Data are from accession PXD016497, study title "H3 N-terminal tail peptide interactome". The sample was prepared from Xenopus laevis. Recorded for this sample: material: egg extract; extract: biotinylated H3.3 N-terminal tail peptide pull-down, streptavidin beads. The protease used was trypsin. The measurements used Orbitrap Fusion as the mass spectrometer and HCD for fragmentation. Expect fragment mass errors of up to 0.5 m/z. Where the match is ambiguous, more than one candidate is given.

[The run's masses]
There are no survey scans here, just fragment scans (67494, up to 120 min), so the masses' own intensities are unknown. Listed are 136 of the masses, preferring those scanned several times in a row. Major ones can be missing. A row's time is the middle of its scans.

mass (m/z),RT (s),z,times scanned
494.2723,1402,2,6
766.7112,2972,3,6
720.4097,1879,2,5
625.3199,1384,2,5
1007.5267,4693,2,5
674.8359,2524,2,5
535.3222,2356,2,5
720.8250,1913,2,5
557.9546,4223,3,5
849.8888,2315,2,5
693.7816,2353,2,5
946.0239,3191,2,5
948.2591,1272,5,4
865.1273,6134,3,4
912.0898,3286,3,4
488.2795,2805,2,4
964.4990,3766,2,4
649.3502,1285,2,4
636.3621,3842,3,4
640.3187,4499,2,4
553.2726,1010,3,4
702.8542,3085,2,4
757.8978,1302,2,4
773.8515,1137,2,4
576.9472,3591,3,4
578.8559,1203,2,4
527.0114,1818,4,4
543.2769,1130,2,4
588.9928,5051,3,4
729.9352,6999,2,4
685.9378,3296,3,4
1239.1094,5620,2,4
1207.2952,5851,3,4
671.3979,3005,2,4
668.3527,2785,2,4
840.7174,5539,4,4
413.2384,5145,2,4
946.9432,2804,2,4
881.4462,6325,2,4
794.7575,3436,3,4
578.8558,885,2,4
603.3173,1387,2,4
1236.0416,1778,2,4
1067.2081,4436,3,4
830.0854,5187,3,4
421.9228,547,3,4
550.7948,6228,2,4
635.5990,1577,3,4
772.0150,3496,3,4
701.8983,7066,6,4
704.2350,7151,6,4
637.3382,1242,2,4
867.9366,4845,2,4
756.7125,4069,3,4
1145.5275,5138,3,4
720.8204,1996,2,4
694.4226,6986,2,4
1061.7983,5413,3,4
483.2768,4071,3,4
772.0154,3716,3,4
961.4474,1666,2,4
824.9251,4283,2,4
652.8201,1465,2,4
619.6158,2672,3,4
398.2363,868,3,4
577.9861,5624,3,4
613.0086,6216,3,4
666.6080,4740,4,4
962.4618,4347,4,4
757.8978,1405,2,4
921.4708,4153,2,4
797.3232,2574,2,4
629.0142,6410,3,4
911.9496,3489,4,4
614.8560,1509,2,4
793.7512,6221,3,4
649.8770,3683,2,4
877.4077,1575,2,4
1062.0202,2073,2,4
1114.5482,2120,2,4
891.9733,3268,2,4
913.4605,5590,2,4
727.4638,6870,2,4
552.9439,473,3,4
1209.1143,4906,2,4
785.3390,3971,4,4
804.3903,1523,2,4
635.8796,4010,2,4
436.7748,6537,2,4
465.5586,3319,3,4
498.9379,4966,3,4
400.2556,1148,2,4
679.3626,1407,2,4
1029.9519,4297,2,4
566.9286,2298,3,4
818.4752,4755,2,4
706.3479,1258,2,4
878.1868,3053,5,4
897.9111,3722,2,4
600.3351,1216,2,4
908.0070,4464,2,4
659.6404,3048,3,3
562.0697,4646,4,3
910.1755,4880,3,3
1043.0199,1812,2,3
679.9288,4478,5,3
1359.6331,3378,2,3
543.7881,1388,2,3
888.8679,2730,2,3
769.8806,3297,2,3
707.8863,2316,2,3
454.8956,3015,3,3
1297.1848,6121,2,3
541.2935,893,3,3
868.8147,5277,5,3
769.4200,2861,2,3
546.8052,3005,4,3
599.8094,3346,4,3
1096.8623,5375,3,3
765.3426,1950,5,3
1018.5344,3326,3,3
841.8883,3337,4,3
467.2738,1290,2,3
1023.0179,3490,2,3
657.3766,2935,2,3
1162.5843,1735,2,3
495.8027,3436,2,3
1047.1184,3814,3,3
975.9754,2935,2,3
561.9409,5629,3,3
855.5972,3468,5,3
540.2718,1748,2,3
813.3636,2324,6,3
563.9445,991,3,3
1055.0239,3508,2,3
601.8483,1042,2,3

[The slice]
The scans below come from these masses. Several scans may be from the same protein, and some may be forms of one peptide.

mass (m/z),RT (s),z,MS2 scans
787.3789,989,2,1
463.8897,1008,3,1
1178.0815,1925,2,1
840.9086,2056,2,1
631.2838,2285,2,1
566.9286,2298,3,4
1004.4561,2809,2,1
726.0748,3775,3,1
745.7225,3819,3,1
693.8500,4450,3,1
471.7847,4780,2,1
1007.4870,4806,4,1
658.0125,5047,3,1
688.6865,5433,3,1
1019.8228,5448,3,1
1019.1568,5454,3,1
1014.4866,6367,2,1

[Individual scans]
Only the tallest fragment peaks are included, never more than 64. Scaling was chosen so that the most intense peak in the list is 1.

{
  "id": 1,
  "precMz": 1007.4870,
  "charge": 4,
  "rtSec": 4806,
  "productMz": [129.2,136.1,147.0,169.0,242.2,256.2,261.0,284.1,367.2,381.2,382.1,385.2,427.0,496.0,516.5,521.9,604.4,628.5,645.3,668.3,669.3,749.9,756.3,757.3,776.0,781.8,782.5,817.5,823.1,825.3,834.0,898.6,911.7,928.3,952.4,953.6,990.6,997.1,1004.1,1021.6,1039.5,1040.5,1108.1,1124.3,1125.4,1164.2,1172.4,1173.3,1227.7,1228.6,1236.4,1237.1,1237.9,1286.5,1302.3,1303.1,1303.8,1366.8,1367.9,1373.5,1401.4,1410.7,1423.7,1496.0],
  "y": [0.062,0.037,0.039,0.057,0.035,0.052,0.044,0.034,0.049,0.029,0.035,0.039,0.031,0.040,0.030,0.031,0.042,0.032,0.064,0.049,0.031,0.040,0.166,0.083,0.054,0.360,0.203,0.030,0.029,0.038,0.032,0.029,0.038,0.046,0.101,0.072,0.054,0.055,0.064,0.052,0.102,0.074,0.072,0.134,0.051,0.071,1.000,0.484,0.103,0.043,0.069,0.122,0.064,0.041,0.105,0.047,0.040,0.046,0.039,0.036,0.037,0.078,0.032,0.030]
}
Assignment: PVGQSSAEPVSPASEMEPPADDLITESMIREEEKLEK as its M+1 isotope (highly likely, 90%)
Protein: Proliferation-associated SNF2-like protein (hells.S, A0A8J1LBV8)
Peak annotations:
| m/z | ion |
|---|---|
| 147.0 | y1 |
| 169.0 | a2 |
| 382.1 | b4 |
| 756.3 | b8 |
| 757.3 | b8 M+1 |
| 781.8 | y20 3+ |
| 952.4 | b10 |
| 953.6 | b10 M+1 |
| 1039.5 | b11 or y17 2+ |
| 1172.4 | y20 2+ |
| 1227.7 | y21-H2O 2+ |
| 1237.1 | y21 2+ |
| 1286.5 | y10-H2O |
| 1302.3 | y22 2+ |
| 1366.8 | y23 2+ |
| 1423.7 | b15 |

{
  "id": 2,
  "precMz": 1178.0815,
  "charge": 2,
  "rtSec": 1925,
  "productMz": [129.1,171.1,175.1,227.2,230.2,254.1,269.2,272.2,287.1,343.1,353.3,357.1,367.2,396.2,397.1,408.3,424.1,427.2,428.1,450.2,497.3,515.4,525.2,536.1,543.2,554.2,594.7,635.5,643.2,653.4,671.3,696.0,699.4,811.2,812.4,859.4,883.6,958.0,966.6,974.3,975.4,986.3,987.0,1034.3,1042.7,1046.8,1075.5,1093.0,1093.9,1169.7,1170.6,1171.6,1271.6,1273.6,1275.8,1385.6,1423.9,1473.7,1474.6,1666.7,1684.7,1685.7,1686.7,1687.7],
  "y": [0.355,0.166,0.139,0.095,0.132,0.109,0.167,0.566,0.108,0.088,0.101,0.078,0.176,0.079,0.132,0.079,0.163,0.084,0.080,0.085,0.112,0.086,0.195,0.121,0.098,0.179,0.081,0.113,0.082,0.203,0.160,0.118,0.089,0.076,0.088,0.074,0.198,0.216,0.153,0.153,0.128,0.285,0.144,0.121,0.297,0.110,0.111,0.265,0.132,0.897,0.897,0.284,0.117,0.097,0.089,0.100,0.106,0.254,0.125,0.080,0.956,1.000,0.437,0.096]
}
Assignment: VATIGTKPDSNTPVYQESYER (almost certain, 99%)
Protein: Methylcrotonoyl-CoA carboxylase beta chain, mitochondrial (XELAEV_18010867mg, A0A974DX84)
Peak annotations:
| m/z | ion |
|---|---|
| 171.1 | b2 |
| 175.1 | y1 |
| 254.1 | b3-H2O |
| 272.2 | b3 |
| 287.1 | y2-NH3 |
| 367.2 | b4-H2O |
| 450.2 | y3-NH3 |
| 515.4 | a6 |
| 525.2 | b6-H2O |
| 543.2 | b6 |
| 554.2 | y4 |
| 653.4 | b7-H2O |
| 671.3 | b7 |
| 811.2 | y6 |
| 883.6 | b9 |
| 974.3 | y7 |
| 1042.7 | y18 2+ |
| 1093.0 | y19 2+ |
| 1170.6 | y9 |
| 1171.6 | y9 M+1 |
| 1271.6 | y10 |
| 1385.6 | y11 |
| 1666.7 | y14-H2O |
| 1684.7 | y14 |
| 1685.7 | y14 M+1 |

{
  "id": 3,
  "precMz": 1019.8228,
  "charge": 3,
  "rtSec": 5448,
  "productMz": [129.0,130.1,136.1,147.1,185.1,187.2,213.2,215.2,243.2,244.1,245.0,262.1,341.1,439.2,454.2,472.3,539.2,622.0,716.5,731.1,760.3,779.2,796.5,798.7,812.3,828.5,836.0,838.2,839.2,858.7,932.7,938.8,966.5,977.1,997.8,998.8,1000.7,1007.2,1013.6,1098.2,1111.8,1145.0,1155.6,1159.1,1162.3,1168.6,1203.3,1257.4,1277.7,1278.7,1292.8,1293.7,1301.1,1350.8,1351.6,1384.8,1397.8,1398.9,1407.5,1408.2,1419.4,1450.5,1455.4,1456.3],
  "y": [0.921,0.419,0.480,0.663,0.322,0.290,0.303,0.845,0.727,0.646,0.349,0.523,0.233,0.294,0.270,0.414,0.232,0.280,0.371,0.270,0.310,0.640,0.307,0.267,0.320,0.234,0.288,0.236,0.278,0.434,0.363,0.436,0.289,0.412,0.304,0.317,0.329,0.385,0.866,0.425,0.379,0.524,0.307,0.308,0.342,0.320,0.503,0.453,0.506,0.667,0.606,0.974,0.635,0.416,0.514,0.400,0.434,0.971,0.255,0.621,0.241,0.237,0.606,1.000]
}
Assignment: ELLTTMGDRFTDEDVDELFREAPIDK as its M+2 isotope (highly likely, 90%)
Protein: Cytoplasmic myosin II regulatory light chain (myl12b.L, Q91625)
Peak annotations:
| m/z | ion |
|---|---|
| 129.0 | y1-H2O |
| 147.1 | y1 |
| 215.2 | a2 |
| 243.2 | b2 |
| 262.1 | y2 |
| 439.2 | b4-H2O |
| 454.2 | y4-H2O |
| 472.3 | y4 |
| 716.5 | y12 2+ |
| 828.5 | y7 |
| 838.2 | y14 2+ |
| 1098.2 | y18 2+ |
| 1155.6 | y19 2+ |
| 1257.4 | b21 2+ |
| 1292.8 | b22 2+ |
| 1350.8 | y23 2+ |
| 1397.8 | b24 2+ |
| 1407.5 | y24 2+ |
| 1455.4 | b25 2+ |

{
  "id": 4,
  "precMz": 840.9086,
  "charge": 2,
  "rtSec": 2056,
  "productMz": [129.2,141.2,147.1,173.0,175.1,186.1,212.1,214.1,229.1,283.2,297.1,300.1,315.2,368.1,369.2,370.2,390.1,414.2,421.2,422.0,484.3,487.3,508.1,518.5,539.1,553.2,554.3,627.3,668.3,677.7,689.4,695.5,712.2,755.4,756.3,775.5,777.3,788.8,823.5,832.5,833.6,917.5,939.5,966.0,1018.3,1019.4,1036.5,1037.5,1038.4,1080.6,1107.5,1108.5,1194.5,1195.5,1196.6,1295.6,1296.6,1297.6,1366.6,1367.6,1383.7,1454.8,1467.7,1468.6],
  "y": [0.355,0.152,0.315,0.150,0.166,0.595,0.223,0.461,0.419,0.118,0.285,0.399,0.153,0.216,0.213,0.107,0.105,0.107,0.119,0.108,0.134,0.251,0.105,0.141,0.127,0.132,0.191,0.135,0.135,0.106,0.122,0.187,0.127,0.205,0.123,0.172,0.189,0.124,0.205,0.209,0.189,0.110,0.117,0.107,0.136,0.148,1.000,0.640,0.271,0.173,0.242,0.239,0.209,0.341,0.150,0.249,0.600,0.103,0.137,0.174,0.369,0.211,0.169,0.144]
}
Assignment: NVTATSAPALSDYNEK (almost certain, 99%)
Protein: Occludin (ocln.L, A0A1L8I1V7)
Peak annotations:
| m/z | ion |
|---|---|
| 129.2 | y1-H2O |
| 147.1 | y1 |
| 186.1 | a2 |
| 214.1 | b2 |
| 297.1 | b3-H2O |
| 315.2 | b3 |
| 368.1 | b4-H2O |
| 390.1 | y3 |
| 487.3 | b5 |
| 553.2 | y4 |
| 554.3 | y10 2+ |
| 627.3 | b7-H2O |
| 668.3 | y5 |
| 755.4 | y6 |
| 756.3 | y6 M+1 |
| 939.5 | y8 |
| 1036.5 | y9 |
| 1037.5 | y9 M+1 |
| 1107.5 | y10 |
| 1194.5 | y11 |
| 1295.6 | y12 |
| 1366.6 | y13 |
| 1467.7 | y14 |
| 1468.6 | y14 M+1 |

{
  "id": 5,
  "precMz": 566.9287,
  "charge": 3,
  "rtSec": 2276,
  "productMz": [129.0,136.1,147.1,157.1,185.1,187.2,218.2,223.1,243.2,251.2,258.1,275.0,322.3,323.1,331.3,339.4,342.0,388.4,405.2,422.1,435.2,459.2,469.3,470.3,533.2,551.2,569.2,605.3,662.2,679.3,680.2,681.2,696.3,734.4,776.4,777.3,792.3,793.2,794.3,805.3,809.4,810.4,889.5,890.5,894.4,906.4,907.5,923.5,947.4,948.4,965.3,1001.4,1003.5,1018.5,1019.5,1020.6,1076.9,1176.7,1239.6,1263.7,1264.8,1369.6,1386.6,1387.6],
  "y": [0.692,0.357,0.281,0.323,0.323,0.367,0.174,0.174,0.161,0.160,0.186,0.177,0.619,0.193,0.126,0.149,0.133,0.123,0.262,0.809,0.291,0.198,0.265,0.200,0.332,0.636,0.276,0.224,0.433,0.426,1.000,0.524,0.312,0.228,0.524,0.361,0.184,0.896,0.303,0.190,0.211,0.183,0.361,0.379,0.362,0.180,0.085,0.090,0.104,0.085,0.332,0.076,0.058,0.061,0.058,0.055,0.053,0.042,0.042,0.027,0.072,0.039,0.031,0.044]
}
Assignment: NLCQGEDEHADVLQK (more likely than not, 65%); another sequence or form (less likely, 35%)
Protein: Uncharacterized protein LOC108717872 isoform X1 (LOC108717872, A0A8J0VKP9), if the peptide is right
Peak annotations:
| m/z | ion |
|---|---|
| 129.0 | y1-H2O |
| 147.1 | y1 |
| 258.1 | y2-NH3 |
| 275.0 | y2 |
| 331.3 | b3 |
| 388.4 | y3 |
| 459.2 | b4 |
| 469.3 | y4-H2O |
| 793.2 | y14 2+ |
| 889.5 | b8 |

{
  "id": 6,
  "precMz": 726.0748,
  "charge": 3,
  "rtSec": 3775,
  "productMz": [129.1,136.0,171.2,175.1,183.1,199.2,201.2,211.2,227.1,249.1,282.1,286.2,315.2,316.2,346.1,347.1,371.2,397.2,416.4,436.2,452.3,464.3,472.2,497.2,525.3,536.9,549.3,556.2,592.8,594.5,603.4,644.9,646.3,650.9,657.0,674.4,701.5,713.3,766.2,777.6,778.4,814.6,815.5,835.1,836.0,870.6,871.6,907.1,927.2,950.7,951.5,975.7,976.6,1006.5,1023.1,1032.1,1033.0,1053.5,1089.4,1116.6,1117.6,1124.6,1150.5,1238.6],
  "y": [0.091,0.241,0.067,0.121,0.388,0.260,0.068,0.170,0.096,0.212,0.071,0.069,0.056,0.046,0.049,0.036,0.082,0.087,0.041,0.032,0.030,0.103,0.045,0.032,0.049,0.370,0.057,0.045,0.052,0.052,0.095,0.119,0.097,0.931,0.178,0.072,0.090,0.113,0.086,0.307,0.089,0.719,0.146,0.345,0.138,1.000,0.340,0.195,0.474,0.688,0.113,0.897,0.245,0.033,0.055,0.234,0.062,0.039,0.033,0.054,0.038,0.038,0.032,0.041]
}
Assignment: LLPLADQIQQEGEIRPTVR (almost certain, 99%)
Protein: Bystin (XELAEV_18014885mg, A0A974HVV3)
Peak annotations:
| m/z | ion |
|---|---|
| 175.1 | y1 |
| 199.2 | a2 |
| 227.1 | b2 |
| 371.2 | y6 2+ |
| 464.3 | y8 2+ |
| 472.2 | y4 |
| 592.8 | y10 2+ |
| 644.9 | b12-H2O 2+ or y17-H2O 3+ |
| 650.9 | y17 3+ |
| 657.0 | y11 2+ |
| 713.3 | y12 2+ |
| 766.2 | b14-H2O 2+ |
| 777.6 | y13 2+ |
| 835.1 | y14 2+ |
| 870.6 | y7 or y15 2+ |
| 927.2 | y16 2+ |
| 975.7 | y17 2+ |
| 1023.1 | y18-H2O 2+ |
| 1032.1 | y18 2+ |

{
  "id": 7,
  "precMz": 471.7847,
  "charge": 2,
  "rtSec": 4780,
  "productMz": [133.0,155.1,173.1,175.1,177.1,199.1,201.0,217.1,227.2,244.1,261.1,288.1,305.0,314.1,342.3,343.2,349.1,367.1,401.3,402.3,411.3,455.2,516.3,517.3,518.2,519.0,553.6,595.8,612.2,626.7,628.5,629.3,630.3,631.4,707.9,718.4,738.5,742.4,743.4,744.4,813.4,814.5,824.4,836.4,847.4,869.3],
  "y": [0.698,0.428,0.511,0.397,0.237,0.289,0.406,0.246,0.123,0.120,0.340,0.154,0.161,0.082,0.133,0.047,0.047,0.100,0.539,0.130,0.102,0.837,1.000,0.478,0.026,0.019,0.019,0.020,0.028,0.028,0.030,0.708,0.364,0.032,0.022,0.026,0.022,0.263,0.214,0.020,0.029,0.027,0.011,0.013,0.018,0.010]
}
Assignment: EALLDLLR (highly likely, 95%)
Protein: Bystin (XELAEV_18014885mg, A0A974HVV3)
Peak annotations:
| m/z | ion |
|---|---|
| 173.1 | a2 |
| 175.1 | y1 |
| 201.0 | b2 |
| 288.1 | y2 |
| 314.1 | b3 |
| 401.3 | y3 |
| 402.3 | y3 M+1 |
| 516.3 | y4 |
| 612.2 | y5-NH3 |
| 629.3 | y5 |
| 630.3 | y5 M+1 |
| 742.4 | y6 |
| 813.4 | y7 |

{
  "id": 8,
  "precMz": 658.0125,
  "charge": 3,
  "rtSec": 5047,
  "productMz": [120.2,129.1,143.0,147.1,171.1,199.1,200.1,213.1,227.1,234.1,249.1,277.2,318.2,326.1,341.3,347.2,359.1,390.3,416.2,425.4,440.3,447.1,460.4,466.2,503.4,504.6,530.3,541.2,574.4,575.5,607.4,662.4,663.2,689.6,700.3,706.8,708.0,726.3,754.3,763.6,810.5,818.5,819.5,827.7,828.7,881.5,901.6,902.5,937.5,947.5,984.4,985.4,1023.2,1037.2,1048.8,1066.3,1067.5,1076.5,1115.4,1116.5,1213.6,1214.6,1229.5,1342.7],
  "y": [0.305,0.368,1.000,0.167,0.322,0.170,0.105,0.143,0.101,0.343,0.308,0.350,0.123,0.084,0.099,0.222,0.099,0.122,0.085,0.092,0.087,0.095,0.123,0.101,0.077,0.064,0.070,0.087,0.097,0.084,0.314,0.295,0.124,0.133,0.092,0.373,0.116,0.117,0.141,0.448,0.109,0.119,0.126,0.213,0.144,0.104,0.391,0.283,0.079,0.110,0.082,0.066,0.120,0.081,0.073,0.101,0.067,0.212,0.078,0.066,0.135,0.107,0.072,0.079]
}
Assignment: GIFELAQHEEMINILSK (almost certain, 99%)
Protein: Kinetochore scaffold 1 (LOC108700584, A0A8J1LL48)
Peak annotations:
| m/z | ion |
|---|---|
| 120.2 | immonium F |
| 129.1 | y1-H2O |
| 143.0 | a2 |
| 147.1 | y1 |
| 171.1 | b2 |
| 234.1 | y2 |
| 318.2 | b3 |
| 347.2 | y3 |
| 447.1 | b4 |
| 460.4 | y4 |
| 574.4 | y5 |
| 607.4 | y10 2+ |
| 662.4 | y11-H2O 2+ |
| 700.3 | b12 2+ |
| 706.8 | y12 2+ |
| 754.3 | y13-H2O 2+ |
| 763.6 | y13 2+ |
| 818.5 | y7 |
| 827.7 | y14 2+ |
| 901.6 | y15 2+ |
| 947.5 | y8 |
| 1076.5 | y9 |
| 1213.6 | y10 |
| 1214.6 | y10 M+1 |

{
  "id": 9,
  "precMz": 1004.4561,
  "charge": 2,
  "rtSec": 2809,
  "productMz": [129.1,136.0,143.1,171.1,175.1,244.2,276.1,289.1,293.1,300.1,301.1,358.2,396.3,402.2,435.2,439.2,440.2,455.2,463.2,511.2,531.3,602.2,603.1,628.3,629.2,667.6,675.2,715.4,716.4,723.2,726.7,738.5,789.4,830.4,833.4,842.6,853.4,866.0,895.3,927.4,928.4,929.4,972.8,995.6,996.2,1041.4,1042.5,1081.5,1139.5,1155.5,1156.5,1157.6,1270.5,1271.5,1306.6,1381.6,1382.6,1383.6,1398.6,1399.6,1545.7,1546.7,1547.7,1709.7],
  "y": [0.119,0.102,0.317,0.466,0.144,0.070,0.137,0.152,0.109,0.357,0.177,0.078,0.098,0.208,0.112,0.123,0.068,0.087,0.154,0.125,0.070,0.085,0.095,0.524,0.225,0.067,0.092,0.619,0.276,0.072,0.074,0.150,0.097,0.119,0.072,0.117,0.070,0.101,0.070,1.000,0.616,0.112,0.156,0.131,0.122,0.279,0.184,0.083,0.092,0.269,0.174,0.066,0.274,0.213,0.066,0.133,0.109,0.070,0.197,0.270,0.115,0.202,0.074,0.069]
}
Assignment: AVEYFQDNNPDSPELNR (almost certain, 99%)
Protein: Exocyst complex component 7 (exoc7.L, A0A8J0TIL3)
Peak annotations:
| m/z | ion |
|---|---|
| 136.0 | immonium Y |
| 143.1 | a2 |
| 171.1 | b2 |
| 175.1 | y1 |
| 289.1 | y2 |
| 300.1 | b3 |
| 402.2 | y3 |
| 435.2 | a4 |
| 455.2 | y8-H2O 2+ |
| 463.2 | b4 |
| 531.3 | y4 |
| 628.3 | y5 |
| 629.2 | y5 M+1 |
| 715.4 | y6 |
| 716.4 | y6 M+1 |
| 738.5 | b6 |
| 830.4 | y7 |
| 853.4 | b7 |
| 927.4 | y8 |
| 928.4 | y8 M+1 |
| 995.6 | p-H2O 2+ |
| 1041.4 | y9 |
| 1042.5 | y9 M+1 |
| 1081.5 | b9 |
| 1155.5 | y10 |
| 1156.5 | y10 M+1 |
| 1270.5 | y11 |
| 1271.5 | y11 M+1 |
| 1381.6 | y12-NH3 |
| 1382.6 | y12-NH3 M+1 |
| 1398.6 | y12 |
| 1545.7 | y13 |

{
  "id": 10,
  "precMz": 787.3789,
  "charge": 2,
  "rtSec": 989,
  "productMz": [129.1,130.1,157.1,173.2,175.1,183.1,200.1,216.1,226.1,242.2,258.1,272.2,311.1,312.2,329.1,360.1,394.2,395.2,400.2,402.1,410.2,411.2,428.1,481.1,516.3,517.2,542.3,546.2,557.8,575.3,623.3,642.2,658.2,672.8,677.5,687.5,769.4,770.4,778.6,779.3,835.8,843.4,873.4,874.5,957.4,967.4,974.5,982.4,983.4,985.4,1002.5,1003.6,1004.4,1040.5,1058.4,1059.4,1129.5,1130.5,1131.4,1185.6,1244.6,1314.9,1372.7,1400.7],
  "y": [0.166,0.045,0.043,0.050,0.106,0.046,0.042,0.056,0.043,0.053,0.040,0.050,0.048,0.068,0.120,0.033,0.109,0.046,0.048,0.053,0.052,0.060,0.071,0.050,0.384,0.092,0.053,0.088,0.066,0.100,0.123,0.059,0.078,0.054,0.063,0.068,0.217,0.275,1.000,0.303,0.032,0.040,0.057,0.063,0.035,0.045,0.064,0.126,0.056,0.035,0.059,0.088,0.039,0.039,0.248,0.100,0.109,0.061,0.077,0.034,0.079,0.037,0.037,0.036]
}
Assignment: QAEVFPDRDHFGR (almost certain, 99%)
Protein: Methylcrotonoyl-CoA carboxylase beta chain, mitochondrial (XELAEV_18010867mg, A0A974DX84)
Peak annotations:
| m/z | ion |
|---|---|
| 157.1 | y1-H2O |
| 175.1 | y1 |
| 183.1 | b2-NH3 |
| 200.1 | b2 |
| 311.1 | b3-H2O |
| 312.2 | b3-NH3 |
| 329.1 | b3 |
| 394.2 | y6 2+ |
| 400.2 | a4 |
| 410.2 | b4-H2O |
| 411.2 | b4-NH3 |
| 428.1 | b4 |
| 516.3 | y4 |
| 517.2 | y4 M+1 |
| 575.3 | b5 |
| 623.3 | y10 2+ |
| 769.4 | y6-H2O or b7-H2O |
| 770.4 | y6-NH3 or b7-NH3 |
| 778.6 | p-H2O 2+ |
| 779.3 | p-NH3 2+ |
| 982.4 | y8-NH3 |
| 983.4 | y8-NH3 M+1 |
| 1040.5 | b9-H2O |
| 1058.4 | b9 |
| 1059.4 | b9 M+1 |
| 1129.5 | y9-NH3 |
| 1130.5 | y9-NH3 M+1 |

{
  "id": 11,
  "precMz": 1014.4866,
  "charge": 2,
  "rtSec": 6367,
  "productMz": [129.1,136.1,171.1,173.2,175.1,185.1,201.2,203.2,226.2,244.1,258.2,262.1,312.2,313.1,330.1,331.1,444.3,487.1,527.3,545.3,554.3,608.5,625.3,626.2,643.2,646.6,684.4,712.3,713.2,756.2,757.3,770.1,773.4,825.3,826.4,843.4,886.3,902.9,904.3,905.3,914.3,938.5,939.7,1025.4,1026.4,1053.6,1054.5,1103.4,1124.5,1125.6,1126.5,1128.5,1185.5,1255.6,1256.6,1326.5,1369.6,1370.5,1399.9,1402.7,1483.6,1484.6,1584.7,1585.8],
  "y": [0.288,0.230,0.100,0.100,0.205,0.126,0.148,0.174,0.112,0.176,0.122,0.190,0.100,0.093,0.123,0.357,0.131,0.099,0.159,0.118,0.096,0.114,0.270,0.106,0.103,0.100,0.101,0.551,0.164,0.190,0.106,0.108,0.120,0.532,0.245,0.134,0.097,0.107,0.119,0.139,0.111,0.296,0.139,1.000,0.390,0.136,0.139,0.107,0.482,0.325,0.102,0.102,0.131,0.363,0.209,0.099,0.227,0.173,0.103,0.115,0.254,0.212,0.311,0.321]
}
Assignment: SDQLTNNMVSILSSFESR (almost certain, 99%)
Protein: Exocyst complex component 7 (exoc7.L, A0A8J0TIL3)
Peak annotations:
| m/z | ion |
|---|---|
| 175.1 | y1 |
| 185.1 | b2-H2O |
| 244.1 | y2-H2O |
| 262.1 | y2 |
| 331.1 | b3 |
| 444.3 | b4 |
| 527.3 | b5-H2O |
| 545.3 | b5 |
| 625.3 | y5 |
| 626.2 | y5 M+1 |
| 712.3 | y6 |
| 713.2 | y6 M+1 |
| 756.2 | b7-NH3 |
| 757.3 | b7-NH3 M+1 |
| 773.4 | b7 |
| 825.3 | y7 |
| 826.4 | y7 M+1 |
| 886.3 | b8-H2O |
| 904.3 | b8 |
| 938.5 | y8 |
| 1025.4 | y9 |
| 1026.4 | y9 M+1 |
| 1124.5 | y10 |
| 1125.6 | y10 M+1 |
| 1185.5 | b11-H2O |
| 1255.6 | y11 |
| 1256.6 | y11 M+1 |
| 1369.6 | y12 |
| 1370.5 | y12 M+1 |
| 1483.6 | y13 |
| 1484.6 | y13 M+1 |
| 1584.7 | y14 |
| 1585.8 | y14 M+1 |

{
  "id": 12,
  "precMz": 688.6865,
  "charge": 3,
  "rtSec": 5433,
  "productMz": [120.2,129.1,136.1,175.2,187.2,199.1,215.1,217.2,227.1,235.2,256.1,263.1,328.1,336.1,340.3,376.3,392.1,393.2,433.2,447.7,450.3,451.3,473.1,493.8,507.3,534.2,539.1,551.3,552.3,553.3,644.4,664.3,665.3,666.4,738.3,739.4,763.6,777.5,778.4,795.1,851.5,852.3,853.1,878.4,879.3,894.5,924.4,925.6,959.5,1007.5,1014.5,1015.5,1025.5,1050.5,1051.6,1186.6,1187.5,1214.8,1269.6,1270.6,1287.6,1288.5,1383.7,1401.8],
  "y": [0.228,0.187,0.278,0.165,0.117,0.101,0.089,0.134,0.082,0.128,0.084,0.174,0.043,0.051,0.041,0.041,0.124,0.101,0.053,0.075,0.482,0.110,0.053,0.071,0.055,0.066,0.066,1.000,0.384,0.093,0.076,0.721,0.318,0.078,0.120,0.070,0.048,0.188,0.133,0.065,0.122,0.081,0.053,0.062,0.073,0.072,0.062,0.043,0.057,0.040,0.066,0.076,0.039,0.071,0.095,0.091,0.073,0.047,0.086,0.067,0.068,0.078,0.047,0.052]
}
Assignment: FDEFKALYGDTLITGFAR (almost certain, 99%)
Protein: Methylcrotonoyl-CoA carboxylase beta chain, mitochondrial (XELAEV_18010867mg, A0A974DX84)
Peak annotations:
| m/z | ion |
|---|---|
| 136.1 | immonium Y |
| 175.2 | y1 |
| 235.2 | a2 |
| 263.1 | b2 |
| 376.3 | y3-NH3 |
| 392.1 | b3 |
| 393.2 | y3 |
| 433.2 | y4-NH3 |
| 450.3 | y4 |
| 451.3 | y4 M+1 |
| 534.2 | y5-NH3 |
| 539.1 | b4 |
| 551.3 | y5 |
| 552.3 | y5 M+1 |
| 644.4 | b11 2+ |
| 664.3 | y6 |
| 665.3 | y6 M+1 |
| 738.3 | b6 |
| 739.4 | b6 M+1 |
| 763.6 | y14 2+ |
| 777.5 | y7 |
| 851.5 | b7 |
| 852.3 | b7 M+1 |
| 878.4 | y8 |
| 1014.5 | b8 |
| 1050.5 | y10 |
| 1186.6 | b10 |
| 1187.5 | b10 M+1 |
| 1269.6 | b11-H2O |
| 1287.6 | b11 |
| 1383.7 | b12-NH3 |

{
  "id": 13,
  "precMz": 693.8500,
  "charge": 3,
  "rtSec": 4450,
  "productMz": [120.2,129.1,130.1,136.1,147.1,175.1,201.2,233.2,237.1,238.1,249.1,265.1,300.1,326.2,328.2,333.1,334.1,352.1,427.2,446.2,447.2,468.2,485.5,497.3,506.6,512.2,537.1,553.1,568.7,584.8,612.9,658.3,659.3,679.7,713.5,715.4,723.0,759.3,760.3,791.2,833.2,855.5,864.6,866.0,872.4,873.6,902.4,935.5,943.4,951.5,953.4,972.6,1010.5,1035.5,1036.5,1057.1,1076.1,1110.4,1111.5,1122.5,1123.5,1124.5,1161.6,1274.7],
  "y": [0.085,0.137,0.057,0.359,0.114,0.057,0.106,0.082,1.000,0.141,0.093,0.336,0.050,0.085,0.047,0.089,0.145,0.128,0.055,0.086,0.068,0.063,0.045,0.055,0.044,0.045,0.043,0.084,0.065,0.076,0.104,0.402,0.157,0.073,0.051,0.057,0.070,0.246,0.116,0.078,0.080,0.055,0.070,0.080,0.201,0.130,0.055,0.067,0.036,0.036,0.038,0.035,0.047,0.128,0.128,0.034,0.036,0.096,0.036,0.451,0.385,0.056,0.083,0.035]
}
Assignment: none found

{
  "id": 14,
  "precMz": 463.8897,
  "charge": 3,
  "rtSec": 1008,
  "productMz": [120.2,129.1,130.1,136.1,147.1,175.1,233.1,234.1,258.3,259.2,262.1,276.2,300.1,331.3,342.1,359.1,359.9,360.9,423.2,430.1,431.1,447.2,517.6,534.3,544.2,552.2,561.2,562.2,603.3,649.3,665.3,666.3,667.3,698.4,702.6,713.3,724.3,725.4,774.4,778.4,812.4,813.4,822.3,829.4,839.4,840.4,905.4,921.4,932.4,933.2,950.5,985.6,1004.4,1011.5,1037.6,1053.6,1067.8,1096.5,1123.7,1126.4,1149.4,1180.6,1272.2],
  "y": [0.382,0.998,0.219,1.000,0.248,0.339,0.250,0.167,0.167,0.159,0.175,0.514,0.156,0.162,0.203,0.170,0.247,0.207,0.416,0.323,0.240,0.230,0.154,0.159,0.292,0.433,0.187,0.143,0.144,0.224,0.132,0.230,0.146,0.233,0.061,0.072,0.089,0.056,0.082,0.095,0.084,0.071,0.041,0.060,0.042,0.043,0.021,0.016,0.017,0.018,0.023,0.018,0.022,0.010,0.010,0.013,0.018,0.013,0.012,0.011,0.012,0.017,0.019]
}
Assignment: KGNFNYNEFTR (almost certain, 99%)
Protein: Cytoplasmic myosin II regulatory light chain (myl12b.L, Q91625)
Peak annotations:
| m/z | ion |
|---|---|
| 120.2 | immonium F |
| 136.1 | immonium Y |
| 175.1 | y1 |
| 276.2 | y2 |
| 300.1 | b3 |
| 423.2 | y3 |
| 430.1 | b4-NH3 |
| 447.2 | b4 |
| 534.3 | y4-H2O |
| 544.2 | b5-NH3 |
| 552.2 | y4 |
| 561.2 | b5 |
| 603.3 | y9 2+ |
| 649.3 | y5-NH3 |
| 666.3 | y5 |
| 724.3 | b6 |
| 812.4 | y6-NH3 |
| 829.4 | y6 |
| 950.5 | b8-NH3 |

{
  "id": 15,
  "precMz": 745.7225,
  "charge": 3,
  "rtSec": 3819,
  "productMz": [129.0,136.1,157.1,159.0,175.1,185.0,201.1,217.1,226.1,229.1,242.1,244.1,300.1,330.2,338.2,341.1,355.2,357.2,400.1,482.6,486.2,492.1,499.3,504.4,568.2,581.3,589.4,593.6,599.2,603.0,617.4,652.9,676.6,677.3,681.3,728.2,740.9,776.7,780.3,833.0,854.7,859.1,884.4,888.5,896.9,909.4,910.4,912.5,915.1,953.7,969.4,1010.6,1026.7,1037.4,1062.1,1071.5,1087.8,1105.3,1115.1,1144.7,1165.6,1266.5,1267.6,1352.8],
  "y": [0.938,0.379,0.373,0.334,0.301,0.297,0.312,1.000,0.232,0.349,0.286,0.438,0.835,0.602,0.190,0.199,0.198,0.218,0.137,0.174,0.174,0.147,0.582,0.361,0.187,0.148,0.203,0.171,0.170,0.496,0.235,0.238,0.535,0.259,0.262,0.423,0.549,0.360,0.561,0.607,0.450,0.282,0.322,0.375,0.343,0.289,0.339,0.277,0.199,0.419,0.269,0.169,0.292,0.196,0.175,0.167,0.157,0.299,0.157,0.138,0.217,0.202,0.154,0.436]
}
Assignment: SELLQLVSVTQKEPDETYR (almost certain, 99%)
Protein: Exocyst complex component 7 (exoc7.L, A0A8J0TIL3)
Peak annotations:
| m/z | ion |
|---|---|
| 136.1 | immonium Y |
| 157.1 | y1-H2O |
| 175.1 | y1 |
| 217.1 | b2 |
| 330.2 | b3 |
| 338.2 | y2 |
| 568.2 | y4 |
| 728.2 | b13 2+ |
| 776.7 | y13 2+ or b14 2+ |
| 780.3 | y6 |
| 833.0 | y14 2+ |
| 896.9 | y15 2+ |
| 909.4 | y7 |
| 953.7 | y16 2+ |
| 969.4 | b9 |
| 1037.4 | y8 |
| 1165.6 | y9 |
| 1266.5 | y10 |
| 1267.6 | y10 M+1 |

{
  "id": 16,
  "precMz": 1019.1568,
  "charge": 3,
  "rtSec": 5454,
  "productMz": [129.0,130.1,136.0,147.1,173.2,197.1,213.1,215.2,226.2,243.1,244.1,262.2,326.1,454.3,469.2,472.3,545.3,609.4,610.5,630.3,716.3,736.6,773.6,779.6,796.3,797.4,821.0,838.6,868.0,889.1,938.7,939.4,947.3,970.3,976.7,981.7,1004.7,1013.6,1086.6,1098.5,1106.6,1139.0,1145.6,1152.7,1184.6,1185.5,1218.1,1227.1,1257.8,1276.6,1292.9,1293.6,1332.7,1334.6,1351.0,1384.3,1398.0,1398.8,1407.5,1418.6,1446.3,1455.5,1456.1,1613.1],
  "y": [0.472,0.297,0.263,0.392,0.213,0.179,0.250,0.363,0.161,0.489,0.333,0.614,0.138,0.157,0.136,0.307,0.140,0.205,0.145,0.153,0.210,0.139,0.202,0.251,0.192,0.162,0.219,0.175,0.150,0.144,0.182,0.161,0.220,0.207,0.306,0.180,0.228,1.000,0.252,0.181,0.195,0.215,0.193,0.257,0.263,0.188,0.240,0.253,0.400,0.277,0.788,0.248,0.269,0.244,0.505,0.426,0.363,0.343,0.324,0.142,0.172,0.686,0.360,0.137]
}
Assignment: ELLTTMGDRFTDEDVDELFREAPIDK (almost certain, 99%)
Protein: Cytoplasmic myosin II regulatory light chain (myl12b.L, Q91625)
Peak annotations:
| m/z | ion |
|---|---|
| 147.1 | y1 |
| 215.2 | a2 |
| 243.1 | b2 |
| 262.2 | y2 |
| 454.3 | y4-H2O |
| 472.3 | y4 |
| 609.4 | y10 2+ |
| 716.3 | y12 2+ |
| 838.6 | y14 2+ or b21 3+ |
| 938.7 | y24 3+ |
| 1013.6 | p-H2O 3+ |
| 1098.5 | y18 2+ |
| 1184.6 | y20 2+ |
| 1292.9 | b22 2+ |
| 1332.7 | y11 |
| 1351.0 | y23 2+ |
| 1398.0 | b24 2+ |
| 1407.5 | y24 2+ |
| 1446.3 | b25-H2O 2+ |
| 1455.5 | b25 2+ |

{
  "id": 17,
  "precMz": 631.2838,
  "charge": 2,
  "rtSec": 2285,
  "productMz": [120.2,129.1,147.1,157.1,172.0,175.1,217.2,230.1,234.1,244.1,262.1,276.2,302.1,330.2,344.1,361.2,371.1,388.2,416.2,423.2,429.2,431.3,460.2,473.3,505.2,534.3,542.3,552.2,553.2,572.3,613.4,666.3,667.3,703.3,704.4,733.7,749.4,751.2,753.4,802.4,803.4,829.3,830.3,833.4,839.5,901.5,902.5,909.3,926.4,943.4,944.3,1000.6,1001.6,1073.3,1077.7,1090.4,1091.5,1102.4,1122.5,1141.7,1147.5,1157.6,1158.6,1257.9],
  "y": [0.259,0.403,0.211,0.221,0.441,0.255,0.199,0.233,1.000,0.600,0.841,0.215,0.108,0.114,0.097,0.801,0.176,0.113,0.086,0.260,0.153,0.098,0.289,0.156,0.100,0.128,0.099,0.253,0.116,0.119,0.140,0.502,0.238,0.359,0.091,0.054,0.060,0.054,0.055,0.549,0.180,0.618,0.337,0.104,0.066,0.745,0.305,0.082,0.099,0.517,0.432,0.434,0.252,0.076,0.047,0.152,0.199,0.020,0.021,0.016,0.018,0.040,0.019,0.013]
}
Compared with scan 14, this peptide measures about 128.09 Da lighter. The peaks in common include scan 14's y1, y2, y3, y4, y5 and y6. Shifted by that mass: scan 14's b3 to 172.0 (b2 here).
Assignment: GNFNYNEFTR (almost certain, 99%)
Protein: Cytoplasmic myosin II regulatory light chain (myl12b.L, Q91625)
Peak annotations:
| m/z | ion |
|---|---|
| 157.1 | y1-H2O |
| 172.0 | b2 |
| 175.1 | y1 |
| 276.2 | y2 |
| 302.1 | b3-NH3 |
| 416.2 | b4-NH3 |
| 423.2 | y3 |
| 534.3 | y4-H2O |
| 552.2 | y4 |
| 553.2 | y4 M+1 |
| 666.3 | y5 |
| 667.3 | y5 M+1 |
| 829.3 | y6 |
| 830.3 | y6 M+1 |
| 839.5 | b7 |
| 926.4 | y7-NH3 |
| 943.4 | y7 |
| 1090.4 | y8 |

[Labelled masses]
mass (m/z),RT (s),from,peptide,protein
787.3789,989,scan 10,QAEVFPDRDHFGR,"Methylcrotonoyl-CoA carboxylase beta chain, mitochondrial (A0A974DX84)"
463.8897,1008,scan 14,KGNFNYNEFTR,myl12b.L
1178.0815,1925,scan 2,VATIGTKPDSNTPVYQESYER,"Methylcrotonoyl-CoA carboxylase beta chain, mitochondrial (A0A974DX84)"
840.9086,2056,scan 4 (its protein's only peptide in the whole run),NVTATSAPALSDYNEK,ocln.L (rests on one peptide)
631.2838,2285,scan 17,GNFNYNEFTR,myl12b.L
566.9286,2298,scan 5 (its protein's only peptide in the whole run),NLCQGEDEHADVLQK (uncertain),"Uncharacterized protein LOC108717872 isoform X1 (A0A8J0VKP9), if the peptide is right (rests on one peptide)"
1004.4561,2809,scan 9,AVEYFQDNNPDSPELNR,exoc7.L
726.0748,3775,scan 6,LLPLADQIQQEGEIRPTVR,Bystin (A0A974HVV3)
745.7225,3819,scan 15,SELLQLVSVTQKEPDETYR,exoc7.L
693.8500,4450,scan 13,unassigned,-
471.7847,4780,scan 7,EALLDLLR,Bystin (A0A974HVV3)
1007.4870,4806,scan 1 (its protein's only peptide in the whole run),PVGQSSAEPVSPASEMEPPADDLITESMIREEEKLEK as its M+1 isotope,hells.S (rests on one peptide)
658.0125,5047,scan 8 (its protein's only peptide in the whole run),GIFELAQHEEMINILSK,Kinetochore scaffold 1 (A0A8J1LL48) (rests on one peptide)
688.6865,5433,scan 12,FDEFKALYGDTLITGFAR,"Methylcrotonoyl-CoA carboxylase beta chain, mitochondrial (A0A974DX84)"
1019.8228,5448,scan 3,ELLTTMGDRFTDEDVDELFREAPIDK as its M+2 isotope,myl12b.L
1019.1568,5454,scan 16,ELLTTMGDRFTDEDVDELFREAPIDK,myl12b.L
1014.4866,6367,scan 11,SDQLTNNMVSILSSFESR,exoc7.L

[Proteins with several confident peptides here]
- Scans 2, 10 and 12: 3 peptides of Methylcrotonoyl-CoA carboxylase beta chain, mitochondrial (XELAEV_18010867mg, A0A974DX84). These scans cover residues 27-47, 180-192 and 343-360 of its 562 residues.
- Scans 3, 14, 16 and 17: 3 peptides of Cytoplasmic myosin II regulatory light chain (myl12b.L, Q91625). These scans cover residues 125-161 of its 172 residues.
- Scans 6 and 7: 2 peptides of Bystin (XELAEV_18014885mg, A0A974HVV3). These scans cover residues 14-32 and 396-403 of its 433 residues.
- Scans 9, 11 and 15: 3 peptides of Exocyst complex component 7 (exoc7.L, A0A8J0TIL3). These scans cover residues 35-52, 122-138 and 579-597 of its 723 residues.